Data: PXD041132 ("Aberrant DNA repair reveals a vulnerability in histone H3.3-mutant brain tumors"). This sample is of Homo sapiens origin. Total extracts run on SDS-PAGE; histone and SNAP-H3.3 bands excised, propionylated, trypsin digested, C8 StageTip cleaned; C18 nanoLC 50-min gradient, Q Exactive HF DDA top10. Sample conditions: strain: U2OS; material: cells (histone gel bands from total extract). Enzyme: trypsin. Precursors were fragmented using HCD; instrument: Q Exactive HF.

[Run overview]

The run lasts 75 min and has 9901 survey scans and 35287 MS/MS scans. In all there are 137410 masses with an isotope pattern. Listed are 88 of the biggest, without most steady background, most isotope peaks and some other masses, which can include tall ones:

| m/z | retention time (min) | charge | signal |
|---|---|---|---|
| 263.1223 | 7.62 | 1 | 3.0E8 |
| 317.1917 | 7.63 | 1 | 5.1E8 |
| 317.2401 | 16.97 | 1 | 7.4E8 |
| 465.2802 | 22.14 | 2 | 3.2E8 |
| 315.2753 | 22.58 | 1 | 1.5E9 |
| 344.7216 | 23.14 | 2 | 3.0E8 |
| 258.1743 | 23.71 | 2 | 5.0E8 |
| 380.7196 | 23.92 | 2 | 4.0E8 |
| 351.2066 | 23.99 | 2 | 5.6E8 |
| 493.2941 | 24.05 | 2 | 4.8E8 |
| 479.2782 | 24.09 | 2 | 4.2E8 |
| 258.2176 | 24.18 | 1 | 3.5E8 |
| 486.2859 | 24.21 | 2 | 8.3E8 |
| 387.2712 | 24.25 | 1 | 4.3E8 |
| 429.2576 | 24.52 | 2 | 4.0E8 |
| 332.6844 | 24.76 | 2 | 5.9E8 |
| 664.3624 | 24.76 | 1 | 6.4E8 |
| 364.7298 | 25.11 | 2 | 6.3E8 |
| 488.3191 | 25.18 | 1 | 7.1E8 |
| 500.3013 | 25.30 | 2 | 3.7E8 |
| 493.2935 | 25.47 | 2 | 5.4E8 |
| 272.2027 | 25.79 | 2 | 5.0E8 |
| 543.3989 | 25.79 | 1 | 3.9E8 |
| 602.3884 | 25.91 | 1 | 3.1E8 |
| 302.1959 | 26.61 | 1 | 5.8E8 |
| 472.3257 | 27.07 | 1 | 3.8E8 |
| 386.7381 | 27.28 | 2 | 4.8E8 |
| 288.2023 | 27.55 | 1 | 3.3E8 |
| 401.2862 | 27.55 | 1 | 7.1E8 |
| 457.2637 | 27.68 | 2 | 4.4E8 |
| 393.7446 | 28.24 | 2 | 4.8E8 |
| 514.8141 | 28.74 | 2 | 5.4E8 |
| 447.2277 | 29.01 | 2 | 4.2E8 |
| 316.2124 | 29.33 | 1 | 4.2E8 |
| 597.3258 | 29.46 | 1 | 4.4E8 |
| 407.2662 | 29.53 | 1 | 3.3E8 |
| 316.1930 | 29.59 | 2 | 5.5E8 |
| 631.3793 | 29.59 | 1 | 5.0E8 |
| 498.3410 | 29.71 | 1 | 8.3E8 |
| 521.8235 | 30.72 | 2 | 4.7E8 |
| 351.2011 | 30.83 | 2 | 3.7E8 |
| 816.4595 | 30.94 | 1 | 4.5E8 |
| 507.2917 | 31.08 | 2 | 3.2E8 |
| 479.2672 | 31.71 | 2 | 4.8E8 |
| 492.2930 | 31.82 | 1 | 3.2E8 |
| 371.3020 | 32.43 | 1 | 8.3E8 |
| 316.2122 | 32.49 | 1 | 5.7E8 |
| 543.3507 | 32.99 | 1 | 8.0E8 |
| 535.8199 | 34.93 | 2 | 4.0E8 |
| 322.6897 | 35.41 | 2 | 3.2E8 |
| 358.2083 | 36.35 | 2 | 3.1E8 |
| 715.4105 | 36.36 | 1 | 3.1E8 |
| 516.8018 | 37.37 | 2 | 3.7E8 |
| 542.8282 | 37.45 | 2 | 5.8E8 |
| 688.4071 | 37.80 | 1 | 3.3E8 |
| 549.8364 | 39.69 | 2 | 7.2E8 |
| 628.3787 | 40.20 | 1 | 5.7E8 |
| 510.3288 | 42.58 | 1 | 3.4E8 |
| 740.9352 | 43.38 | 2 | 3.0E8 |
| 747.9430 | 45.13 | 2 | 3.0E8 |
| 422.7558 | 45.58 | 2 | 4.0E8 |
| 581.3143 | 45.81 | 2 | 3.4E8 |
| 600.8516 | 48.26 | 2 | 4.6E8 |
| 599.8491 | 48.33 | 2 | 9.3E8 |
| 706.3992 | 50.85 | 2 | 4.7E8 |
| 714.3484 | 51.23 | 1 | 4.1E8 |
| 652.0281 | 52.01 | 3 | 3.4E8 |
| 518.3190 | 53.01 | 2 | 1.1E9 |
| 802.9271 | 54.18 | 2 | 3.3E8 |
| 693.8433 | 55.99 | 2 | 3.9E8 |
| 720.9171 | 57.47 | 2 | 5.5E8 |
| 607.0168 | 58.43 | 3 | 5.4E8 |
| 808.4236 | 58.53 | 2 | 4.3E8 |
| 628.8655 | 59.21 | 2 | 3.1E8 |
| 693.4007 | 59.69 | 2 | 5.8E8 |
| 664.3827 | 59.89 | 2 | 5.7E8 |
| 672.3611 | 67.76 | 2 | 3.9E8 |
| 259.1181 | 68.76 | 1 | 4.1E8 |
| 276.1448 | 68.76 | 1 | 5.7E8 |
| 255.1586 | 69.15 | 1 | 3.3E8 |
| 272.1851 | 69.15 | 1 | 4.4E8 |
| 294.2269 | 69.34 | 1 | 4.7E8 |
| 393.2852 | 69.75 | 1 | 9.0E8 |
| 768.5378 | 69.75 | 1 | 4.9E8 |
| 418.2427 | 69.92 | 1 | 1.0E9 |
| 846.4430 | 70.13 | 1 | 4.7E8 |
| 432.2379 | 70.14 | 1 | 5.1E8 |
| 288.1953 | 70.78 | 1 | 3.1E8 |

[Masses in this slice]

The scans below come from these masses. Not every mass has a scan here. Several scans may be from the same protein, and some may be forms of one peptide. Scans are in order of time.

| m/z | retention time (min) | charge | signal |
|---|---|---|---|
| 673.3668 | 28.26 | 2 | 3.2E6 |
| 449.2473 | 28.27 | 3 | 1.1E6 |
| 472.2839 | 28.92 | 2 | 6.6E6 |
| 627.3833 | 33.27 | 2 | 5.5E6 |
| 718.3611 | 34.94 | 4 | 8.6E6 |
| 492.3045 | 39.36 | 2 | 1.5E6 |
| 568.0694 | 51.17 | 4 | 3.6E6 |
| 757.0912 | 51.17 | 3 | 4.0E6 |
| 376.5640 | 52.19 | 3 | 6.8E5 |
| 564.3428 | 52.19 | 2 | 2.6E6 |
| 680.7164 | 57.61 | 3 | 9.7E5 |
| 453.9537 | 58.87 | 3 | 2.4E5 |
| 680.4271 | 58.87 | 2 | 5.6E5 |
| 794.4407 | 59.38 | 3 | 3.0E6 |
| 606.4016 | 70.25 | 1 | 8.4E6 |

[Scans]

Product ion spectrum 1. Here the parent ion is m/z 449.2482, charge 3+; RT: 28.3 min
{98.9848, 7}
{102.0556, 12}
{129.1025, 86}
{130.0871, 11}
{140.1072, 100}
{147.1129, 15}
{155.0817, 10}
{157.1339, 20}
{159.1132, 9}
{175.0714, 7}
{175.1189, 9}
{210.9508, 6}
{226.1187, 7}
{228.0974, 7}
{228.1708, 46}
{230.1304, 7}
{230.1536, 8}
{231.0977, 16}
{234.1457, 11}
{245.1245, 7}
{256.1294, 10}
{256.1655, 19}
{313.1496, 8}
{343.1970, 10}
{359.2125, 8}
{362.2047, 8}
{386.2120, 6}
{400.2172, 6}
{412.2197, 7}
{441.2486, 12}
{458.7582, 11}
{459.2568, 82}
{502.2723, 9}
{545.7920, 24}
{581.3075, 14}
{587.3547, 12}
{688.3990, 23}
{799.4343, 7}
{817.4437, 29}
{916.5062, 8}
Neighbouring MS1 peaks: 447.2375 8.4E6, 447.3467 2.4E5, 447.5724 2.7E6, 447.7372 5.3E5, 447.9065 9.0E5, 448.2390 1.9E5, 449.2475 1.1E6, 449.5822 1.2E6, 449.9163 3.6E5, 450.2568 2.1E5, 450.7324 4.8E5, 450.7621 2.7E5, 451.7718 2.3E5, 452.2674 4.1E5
Suggested sequence: K(prop)ASSVETKPGASK (highly likely, 85%)
Protein: Histone H1.1 (H1-1, Q02539)
Peak assignments: 147.1129 = y1; 234.1457 = y2; 362.2047 = y4; 459.2568 = y5; 230.1304 = y5++; 587.3547 = y6; 688.3990 = y7; 817.4437 = y8; 916.5062 = y9; 458.7582 = y9++; 502.2723 = y10++; 545.7920 = y11++; 581.3075 = y12++; 256.1655 = b2; 343.1970 = b3; 129.1025 = y1-H2O; 130.0871 = y1-NH3; 441.2486 = y5-H2O; 799.4343 = y8-H2O; 400.2172 = y8-H2O++; 412.2197 = b4-H2O; 157.1339 = a1; 228.1708 = a2; 155.0817 = internal PG; 175.0714 = internal SS; 226.1187 = internal PGA; 231.0977 = internal ET; 313.1496 = internal PGAS; 102.0556 = immonium E

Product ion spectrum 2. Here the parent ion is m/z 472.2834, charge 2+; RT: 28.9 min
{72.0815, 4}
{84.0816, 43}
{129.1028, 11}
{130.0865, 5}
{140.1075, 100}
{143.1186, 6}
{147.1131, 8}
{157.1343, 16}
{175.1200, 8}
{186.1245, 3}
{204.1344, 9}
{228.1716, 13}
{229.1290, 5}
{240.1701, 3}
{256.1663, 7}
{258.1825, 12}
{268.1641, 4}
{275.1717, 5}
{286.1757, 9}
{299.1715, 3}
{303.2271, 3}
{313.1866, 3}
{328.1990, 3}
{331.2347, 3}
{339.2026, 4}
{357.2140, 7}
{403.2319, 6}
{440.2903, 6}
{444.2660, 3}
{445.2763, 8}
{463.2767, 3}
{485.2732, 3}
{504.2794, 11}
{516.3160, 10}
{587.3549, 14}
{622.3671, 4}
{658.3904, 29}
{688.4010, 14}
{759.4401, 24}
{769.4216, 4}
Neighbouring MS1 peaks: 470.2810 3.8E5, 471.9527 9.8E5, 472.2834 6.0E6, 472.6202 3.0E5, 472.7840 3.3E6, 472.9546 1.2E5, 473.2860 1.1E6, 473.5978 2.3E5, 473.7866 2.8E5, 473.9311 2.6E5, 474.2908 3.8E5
Suggested sequence: TK(prop)AIQAQK (highly likely, 90%)
Protein: Active regulator of SIRT1 (RPS19BP1, Q86WX3)
Peak assignments: 147.1131 = y1; 275.1717 = y2; 587.3549 = y5; 658.3904 = y6; 286.1757 = b2; 357.2140 = b3; 129.1028 = y1-H2O; 130.0865 = y1-NH3; 328.1990 = y3-H2O; 268.1641 = b2-H2O; 339.2026 = b3-H2O; 258.1825 = a2; 463.2767 = parent-H2O++; 313.1866 = internal AIQ; 84.0816 = immonium K-NH3

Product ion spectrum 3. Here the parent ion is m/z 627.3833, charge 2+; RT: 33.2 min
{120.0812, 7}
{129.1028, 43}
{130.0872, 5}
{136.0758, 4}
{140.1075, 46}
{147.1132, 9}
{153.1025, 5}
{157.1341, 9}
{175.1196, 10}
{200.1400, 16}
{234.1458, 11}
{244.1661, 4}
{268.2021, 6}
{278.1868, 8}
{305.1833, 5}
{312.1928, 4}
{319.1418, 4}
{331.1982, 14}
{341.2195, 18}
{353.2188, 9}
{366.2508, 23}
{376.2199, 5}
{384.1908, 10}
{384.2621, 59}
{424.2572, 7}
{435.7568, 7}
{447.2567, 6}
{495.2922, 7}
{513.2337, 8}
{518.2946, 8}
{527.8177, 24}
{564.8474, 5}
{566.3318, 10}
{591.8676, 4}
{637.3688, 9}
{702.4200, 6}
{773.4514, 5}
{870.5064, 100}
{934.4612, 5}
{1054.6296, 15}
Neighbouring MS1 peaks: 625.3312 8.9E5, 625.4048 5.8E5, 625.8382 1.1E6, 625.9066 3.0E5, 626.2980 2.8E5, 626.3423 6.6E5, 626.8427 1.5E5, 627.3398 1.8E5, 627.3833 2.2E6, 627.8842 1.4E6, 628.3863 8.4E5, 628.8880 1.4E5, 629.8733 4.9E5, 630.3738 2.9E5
Suggested sequence: AKK(prop)PAK(prop)AAAASK (highly likely, 90%)
Protein: Histone H1.1 (H1-1, Q02539)
Peak assignments: 147.1132 = y1; 234.1458 = y2; 305.1833 = y3; 376.2199 = y4; 447.2567 = y5; 518.2946 = y6; 702.4200 = y7; 773.4514 = y8; 870.5064 = y9; 435.7568 = y9++; 1054.6296 = y10; 527.8177 = y10++; 591.8676 = y11++; 200.1400 = b2; 384.2621 = b3; 129.1028 = y1-H2O; 130.0872 = y1-NH3; 366.2508 = b3-H2O; 353.2188 = internal K(prop)PA; 424.2572 = internal PAK(prop)A; 495.2922 = internal PAK(prop)AA; 566.3318 = internal PAK(prop)AAA

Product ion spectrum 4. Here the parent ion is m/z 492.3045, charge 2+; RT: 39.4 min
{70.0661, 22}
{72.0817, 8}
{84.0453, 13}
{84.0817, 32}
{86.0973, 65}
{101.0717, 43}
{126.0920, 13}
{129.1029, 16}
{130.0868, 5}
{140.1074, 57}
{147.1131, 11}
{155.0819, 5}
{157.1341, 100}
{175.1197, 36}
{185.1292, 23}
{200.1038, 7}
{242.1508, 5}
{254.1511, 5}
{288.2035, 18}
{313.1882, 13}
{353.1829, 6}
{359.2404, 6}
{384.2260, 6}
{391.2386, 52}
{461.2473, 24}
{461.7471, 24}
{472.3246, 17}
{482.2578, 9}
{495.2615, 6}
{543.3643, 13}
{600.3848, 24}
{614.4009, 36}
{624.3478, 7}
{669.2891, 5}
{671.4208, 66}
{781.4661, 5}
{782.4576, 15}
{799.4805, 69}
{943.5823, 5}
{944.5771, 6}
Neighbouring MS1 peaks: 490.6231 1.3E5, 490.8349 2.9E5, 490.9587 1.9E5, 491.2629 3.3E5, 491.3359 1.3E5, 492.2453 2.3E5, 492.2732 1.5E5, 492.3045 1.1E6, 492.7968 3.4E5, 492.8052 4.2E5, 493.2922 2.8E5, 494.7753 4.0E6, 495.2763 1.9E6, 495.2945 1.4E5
Suggested sequence: AIQAQK(prop)LR (highly likely, 90%)
Protein: Active regulator of SIRT1 (RPS19BP1, Q86WX3)
Peak assignments: 175.1197 = y1; 288.2035 = y2; 472.3246 = y3; 600.3848 = y4; 671.4208 = y5; 799.4805 = y6; 185.1292 = b2; 313.1882 = b3; 384.2260 = b4; 782.4576 = y6-NH3; 495.2615 = b5-NH3; 157.1341 = a2; 200.1038 = internal QA; 242.1508 = internal IQ; 84.0453 = immonium Q-NH3; 86.0973 = immonium L/I; 101.0717 = immonium Q

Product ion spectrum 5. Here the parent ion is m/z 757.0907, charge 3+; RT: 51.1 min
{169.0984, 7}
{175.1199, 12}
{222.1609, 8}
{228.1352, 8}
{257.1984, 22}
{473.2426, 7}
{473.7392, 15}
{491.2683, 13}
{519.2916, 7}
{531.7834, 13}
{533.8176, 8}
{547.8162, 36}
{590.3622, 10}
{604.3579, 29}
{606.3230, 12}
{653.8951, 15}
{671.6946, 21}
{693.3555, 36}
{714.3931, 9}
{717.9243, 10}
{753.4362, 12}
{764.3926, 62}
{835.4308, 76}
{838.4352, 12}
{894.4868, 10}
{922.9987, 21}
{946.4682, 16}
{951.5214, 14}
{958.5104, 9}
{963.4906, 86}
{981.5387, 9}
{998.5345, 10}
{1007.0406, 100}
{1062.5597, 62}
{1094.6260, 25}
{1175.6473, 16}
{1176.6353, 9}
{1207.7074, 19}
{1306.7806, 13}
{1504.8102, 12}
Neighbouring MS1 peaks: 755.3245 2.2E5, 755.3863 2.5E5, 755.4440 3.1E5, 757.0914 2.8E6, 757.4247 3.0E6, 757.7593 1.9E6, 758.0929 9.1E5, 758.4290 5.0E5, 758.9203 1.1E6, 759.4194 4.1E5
Suggested sequence: KKPAGPSVSELIVQAASSSKER (almost certain, 99%)
Protein: Histone H1.1 (H1-1, Q02539)
Peak assignments: 175.1199 = y1; 519.2916 = y4; 606.3230 = y5; 693.3555 = y6; 764.3926 = y7; 835.4308 = y8; 963.4906 = y9; 1062.5597 = y10; 531.7834 = y10++; 1175.6473 = y11; 1504.8102 = y14; 894.4868 = y17++; 922.9987 = y18++; 958.5104 = y19++; 1007.0406 = y20++; 671.6946 = y20+++; 714.3931 = y21+++; 257.1984 = b2; 981.5387 = b10; 1094.6260 = b11; 547.8162 = b11++; 1207.7074 = b12; 604.3579 = b12++; 1306.7806 = b13; 653.8951 = b13++; 717.9243 = b14++; 753.4362 = b15++; 946.4682 = y9-NH3; 473.2426 = y9-H2O++; 473.7392 = y9-NH3++; 998.5345 = y20-NH3++; 169.0984 = internal PA; 228.1352 = internal VQ

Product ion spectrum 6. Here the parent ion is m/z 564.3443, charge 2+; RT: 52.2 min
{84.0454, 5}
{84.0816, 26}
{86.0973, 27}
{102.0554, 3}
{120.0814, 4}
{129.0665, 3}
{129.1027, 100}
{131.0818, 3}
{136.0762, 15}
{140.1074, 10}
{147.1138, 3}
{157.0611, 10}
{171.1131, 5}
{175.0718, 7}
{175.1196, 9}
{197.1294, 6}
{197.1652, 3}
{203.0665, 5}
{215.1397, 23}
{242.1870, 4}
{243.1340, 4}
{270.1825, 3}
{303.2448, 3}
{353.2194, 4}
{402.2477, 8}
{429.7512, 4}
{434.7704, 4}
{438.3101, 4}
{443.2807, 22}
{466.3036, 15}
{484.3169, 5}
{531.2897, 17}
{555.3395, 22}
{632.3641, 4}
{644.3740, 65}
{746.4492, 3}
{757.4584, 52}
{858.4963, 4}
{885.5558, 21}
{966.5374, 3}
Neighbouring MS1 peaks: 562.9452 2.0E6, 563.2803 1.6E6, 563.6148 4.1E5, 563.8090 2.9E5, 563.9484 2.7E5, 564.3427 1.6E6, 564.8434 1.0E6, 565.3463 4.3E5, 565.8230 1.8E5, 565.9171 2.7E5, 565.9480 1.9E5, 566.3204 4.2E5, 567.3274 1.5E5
Suggested sequence: EIKILENLR (almost certain, 99%)
Protein: Casein kinase II subunit alpha (CSNK2A1, P68400) (or a close relative)
Peak assignments: 175.1196 = y1; 402.2477 = y3; 531.2897 = y4; 644.3740 = y5; 757.4584 = y6; 885.5558 = y7; 443.2807 = y7++; 243.1340 = b2; 484.3169 = b4; 434.7704 = y7-NH3++; 353.2194 = b3-H2O; 466.3036 = b4-H2O; 102.0554 = a1; 215.1397 = a2; 555.3395 = parent-H2O++; 242.1870 = internal IK; 84.0454 = immonium E-H2O; 84.0816 = immonium K-NH3; 86.0973 = immonium L/I

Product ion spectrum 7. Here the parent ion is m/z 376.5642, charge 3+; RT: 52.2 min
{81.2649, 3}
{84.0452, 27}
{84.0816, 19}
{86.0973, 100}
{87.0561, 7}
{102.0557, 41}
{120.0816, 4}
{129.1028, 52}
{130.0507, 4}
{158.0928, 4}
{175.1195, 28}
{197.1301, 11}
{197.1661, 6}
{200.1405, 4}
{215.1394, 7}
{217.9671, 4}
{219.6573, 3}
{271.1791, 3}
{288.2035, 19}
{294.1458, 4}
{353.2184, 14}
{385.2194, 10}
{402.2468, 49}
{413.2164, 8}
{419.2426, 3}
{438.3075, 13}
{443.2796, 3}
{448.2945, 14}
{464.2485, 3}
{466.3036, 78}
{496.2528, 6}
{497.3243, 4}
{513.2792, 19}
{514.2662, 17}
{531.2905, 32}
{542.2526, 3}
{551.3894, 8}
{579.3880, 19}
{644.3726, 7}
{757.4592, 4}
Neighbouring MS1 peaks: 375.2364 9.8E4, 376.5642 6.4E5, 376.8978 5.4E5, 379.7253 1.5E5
Same neutral mass as scan 6, in a different charge state and at about the same time. Shared peaks include that scan's y1, y3, y4, y5, y6 and y7++.
Suggested sequence: EIKILENLR (almost certain, 99%)
Protein: Casein kinase II subunit alpha (CSNK2A1, P68400) (or a close relative)
Peak assignments: 175.1195 = y1; 288.2035 = y2; 402.2468 = y3; 531.2905 = y4; 644.3726 = y5; 757.4592 = y6; 443.2796 = y7++; 158.0928 = y1-NH3; 271.1791 = y2-NH3; 385.2194 = y3-NH3; 513.2792 = y4-H2O; 514.2662 = y4-NH3; 353.2184 = b3-H2O; 466.3036 = b4-H2O; 579.3880 = b5-H2O; 102.0557 = a1; 215.1394 = a2; 84.0452 = immonium E-H2O; 84.0816 = immonium K-NH3; 86.0973 = immonium L/I; 87.0561 = immonium N

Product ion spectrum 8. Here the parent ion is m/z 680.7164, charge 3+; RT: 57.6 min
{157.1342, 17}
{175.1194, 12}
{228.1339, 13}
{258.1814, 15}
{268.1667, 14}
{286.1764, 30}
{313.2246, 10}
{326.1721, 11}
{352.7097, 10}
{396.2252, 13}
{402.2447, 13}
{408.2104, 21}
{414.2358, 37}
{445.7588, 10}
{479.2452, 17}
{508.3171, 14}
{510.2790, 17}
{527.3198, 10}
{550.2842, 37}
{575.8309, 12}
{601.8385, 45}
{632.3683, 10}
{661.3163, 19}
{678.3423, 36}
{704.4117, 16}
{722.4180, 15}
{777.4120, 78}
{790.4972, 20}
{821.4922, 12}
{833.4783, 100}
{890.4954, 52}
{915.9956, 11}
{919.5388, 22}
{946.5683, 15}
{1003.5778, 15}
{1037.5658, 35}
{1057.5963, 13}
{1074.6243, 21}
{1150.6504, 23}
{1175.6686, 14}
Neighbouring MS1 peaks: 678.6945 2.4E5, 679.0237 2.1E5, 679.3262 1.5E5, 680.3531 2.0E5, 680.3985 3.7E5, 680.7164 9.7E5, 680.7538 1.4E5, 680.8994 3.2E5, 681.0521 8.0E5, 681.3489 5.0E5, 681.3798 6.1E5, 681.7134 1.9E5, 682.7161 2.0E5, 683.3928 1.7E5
Suggested sequence: K(prop)KPAGPSVSELIVQAASSSK (about even, 45%) / KK(prop)PAGPSVSELIVQAASSSK (about even, 40%)
The doubt is over which residue is modified.
Protein: Histone H1.1 (H1-1, Q02539)
Peak assignments (best match): 408.2104 = y4; 479.2452 = y5; 550.2842 = y6; 678.3423 = y7; 777.4120 = y8; 890.4954 = y9; 1003.5778 = y10; 313.2246 = b2; 722.4180 = b7; 821.4922 = b8; 1037.5658 = b10; 1150.6504 = b11; 575.8309 = b11++; 632.3683 = b12++; 661.3163 = y7-NH3; 704.4117 = b7-H2O; 352.7097 = b7-H2O++; 402.2447 = b8-H2O++; 510.2790 = b10-H2O++; 157.1342 = a1; 228.1339 = internal VQ

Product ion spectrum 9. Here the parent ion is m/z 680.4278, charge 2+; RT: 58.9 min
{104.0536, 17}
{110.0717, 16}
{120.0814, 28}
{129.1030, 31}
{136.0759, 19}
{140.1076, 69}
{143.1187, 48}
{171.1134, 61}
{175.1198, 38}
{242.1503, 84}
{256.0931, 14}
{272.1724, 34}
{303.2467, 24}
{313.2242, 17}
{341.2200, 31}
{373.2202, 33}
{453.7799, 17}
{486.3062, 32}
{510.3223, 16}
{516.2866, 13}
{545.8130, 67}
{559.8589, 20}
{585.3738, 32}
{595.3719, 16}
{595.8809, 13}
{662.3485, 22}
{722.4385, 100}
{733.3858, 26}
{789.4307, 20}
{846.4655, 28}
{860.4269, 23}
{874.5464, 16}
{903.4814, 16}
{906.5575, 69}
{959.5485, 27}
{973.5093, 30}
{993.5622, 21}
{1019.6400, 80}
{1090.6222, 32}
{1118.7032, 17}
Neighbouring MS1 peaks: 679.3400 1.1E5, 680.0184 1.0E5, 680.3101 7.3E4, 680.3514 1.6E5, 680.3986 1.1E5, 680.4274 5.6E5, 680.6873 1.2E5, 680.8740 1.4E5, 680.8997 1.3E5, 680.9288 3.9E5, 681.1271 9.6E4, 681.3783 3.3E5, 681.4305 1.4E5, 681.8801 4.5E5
Suggested sequence: GLAVLK(prop)HVLTPR (highly likely, 90%)
Protein: 1-acyl-sn-glycerol-3-phosphate acyltransferase epsilon (AGPAT5, Q9NUQ2)
Peak assignments: 175.1198 = y1; 272.1724 = y2; 373.2202 = y3; 486.3062 = y4; 585.3738 = y5; 722.4385 = y6; 906.5575 = y7; 453.7799 = y7++; 1019.6400 = y8; 510.3223 = y8++; 1118.7032 = y9; 559.8589 = y9++; 595.3719 = y10++; 171.1134 = b2; 242.1503 = b3; 341.2200 = b4; 874.5464 = b8; 143.1187 = a2; 313.2242 = a4; 110.0717 = immonium H

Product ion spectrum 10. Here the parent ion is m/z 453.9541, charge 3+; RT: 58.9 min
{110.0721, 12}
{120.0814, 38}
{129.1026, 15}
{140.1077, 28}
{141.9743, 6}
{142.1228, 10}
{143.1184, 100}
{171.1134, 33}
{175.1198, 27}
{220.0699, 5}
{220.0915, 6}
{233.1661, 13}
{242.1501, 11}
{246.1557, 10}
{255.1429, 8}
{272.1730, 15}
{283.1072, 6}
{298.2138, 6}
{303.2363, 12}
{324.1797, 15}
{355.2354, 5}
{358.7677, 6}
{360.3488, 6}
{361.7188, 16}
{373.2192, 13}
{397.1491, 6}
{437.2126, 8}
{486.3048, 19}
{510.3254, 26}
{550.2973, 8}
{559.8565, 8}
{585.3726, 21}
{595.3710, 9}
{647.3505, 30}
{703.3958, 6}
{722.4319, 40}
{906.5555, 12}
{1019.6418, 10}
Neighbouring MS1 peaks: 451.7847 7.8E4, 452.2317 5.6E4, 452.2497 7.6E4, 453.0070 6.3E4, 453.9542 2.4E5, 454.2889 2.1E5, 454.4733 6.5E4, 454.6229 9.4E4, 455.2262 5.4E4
Same neutral mass as scan 9, at another charge and at about the same time. Recurring here: that scan's y4, y5, y6, y7, y8, y8++, y9++ and y10++.
Suggested sequence: GLAVLK(prop)HVLTPR (highly likely, 90%)
Protein: 1-acyl-sn-glycerol-3-phosphate acyltransferase epsilon (AGPAT5, Q9NUQ2)
Peak assignments: 175.1198 = y1; 272.1730 = y2; 373.2192 = y3; 486.3048 = y4; 585.3726 = y5; 722.4319 = y6; 361.7188 = y6++; 906.5555 = y7; 1019.6418 = y8; 510.3254 = y8++; 559.8565 = y9++; 595.3710 = y10++; 171.1134 = b2; 242.1501 = b3; 255.1429 = y2-NH3; 143.1184 = a2; 298.2138 = internal LK(prop); 110.0721 = immonium H

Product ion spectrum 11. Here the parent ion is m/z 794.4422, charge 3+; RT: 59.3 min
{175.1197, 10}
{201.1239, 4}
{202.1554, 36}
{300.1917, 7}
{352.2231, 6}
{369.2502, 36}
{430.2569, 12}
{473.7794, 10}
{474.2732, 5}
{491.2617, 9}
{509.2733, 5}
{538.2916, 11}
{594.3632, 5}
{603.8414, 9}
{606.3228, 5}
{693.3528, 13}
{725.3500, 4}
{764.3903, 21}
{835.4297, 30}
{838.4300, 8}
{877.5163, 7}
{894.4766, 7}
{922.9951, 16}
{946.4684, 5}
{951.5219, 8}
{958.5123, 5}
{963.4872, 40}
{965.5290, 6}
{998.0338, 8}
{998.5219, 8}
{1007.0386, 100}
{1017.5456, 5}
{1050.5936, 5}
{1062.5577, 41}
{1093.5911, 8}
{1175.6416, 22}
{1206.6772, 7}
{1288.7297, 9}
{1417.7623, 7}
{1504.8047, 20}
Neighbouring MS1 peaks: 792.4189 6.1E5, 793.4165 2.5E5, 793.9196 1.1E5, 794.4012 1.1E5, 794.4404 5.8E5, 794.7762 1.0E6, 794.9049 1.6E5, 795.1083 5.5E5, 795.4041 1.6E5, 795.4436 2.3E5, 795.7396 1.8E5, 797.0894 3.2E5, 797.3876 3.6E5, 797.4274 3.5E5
Against scan 5, this peptide measures about 112.05 Da heavier. Shared peaks include scan 5's y9, y10, y11, y14, y17++, y18++, y19++ and y20++. Shifted by that mass, divided by the ion's charge: that scan's b2 to 369.2502, b10 to 1093.5911, b11 to 1206.6772, b11++ to 603.8414.
Suggested sequence: (prop)-KK(prop)PAGPSVSELIVQAASSSKER (more likely than not, 65%) / K(prop)K(prop)PAGPSVSELIVQAASSSKER (less likely, 25%)
The doubt is over which residue is modified.
Protein: Histone H1.1 (H1-1, Q02539)
Peak assignments (best match): 175.1197 = y1; 606.3228 = y5; 693.3528 = y6; 764.3903 = y7; 835.4297 = y8; 963.4872 = y9; 1062.5577 = y10; 1175.6416 = y11; 1288.7297 = y12; 1417.7623 = y13; 1504.8047 = y14; 894.4766 = y17++; 922.9951 = y18++; 958.5123 = y19++; 1007.0386 = y20++; 369.2502 = b2; 594.3632 = b5; 877.5163 = b8; 1093.5911 = b10; 1206.6772 = b11; 603.8414 = b11++; 946.4684 = y9-NH3; 998.0338 = y20-H2O++; 998.5219 = y20-NH3++; 352.2231 = b2-NH3; 430.2569 = b8-H2O++; 538.2916 = b10-H2O++; 509.2733 = internal PAGPSV

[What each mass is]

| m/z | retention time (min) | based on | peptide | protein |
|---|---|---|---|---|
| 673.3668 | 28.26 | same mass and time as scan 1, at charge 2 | K(prop)ASSVETKPGASK | H1-1 |
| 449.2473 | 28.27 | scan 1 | K(prop)ASSVETKPGASK | H1-1 |
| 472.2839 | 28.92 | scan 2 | TK(prop)AIQAQK | RPS19BP1 |
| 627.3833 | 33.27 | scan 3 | AKK(prop)PAK(prop)AAAASK | H1-1 |
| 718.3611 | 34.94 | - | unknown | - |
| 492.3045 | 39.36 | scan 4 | AIQAQK(prop)LR | RPS19BP1 |
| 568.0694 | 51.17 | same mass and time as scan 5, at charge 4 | KKPAGPSVSELIVQAASSSKER | H1-1 |
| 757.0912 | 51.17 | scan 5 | KKPAGPSVSELIVQAASSSKER | H1-1 |
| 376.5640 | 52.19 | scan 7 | EIKILENLR | CSNK2A1 (or a close relative) |
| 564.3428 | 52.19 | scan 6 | EIKILENLR | CSNK2A1 (or a close relative) |
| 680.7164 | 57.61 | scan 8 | K(prop)KPAGPSVSELIVQAASSSK (site uncertain) | H1-1 |
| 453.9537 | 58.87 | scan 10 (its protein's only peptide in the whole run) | GLAVLK(prop)HVLTPR | AGPAT5 (rests on one peptide) |
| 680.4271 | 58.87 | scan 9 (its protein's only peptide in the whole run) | GLAVLK(prop)HVLTPR | AGPAT5 (rests on one peptide) |
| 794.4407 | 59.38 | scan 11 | (prop)-KK(prop)PAGPSVSELIVQAASSSKER (site uncertain) | H1-1 |
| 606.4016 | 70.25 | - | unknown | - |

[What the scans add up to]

- Scans 1, 3, 5, 8 and 11: 4 peptides of Histone H1.1 (H1-1, Q02539). These scans cover residues 24-57 and 113-125 of its 215 residues.
- Scans 2 and 4: 2 peptides of Active regulator of SIRT1 (RPS19BP1, Q86WX3). These scans cover residues 39-48 of its 136 residues.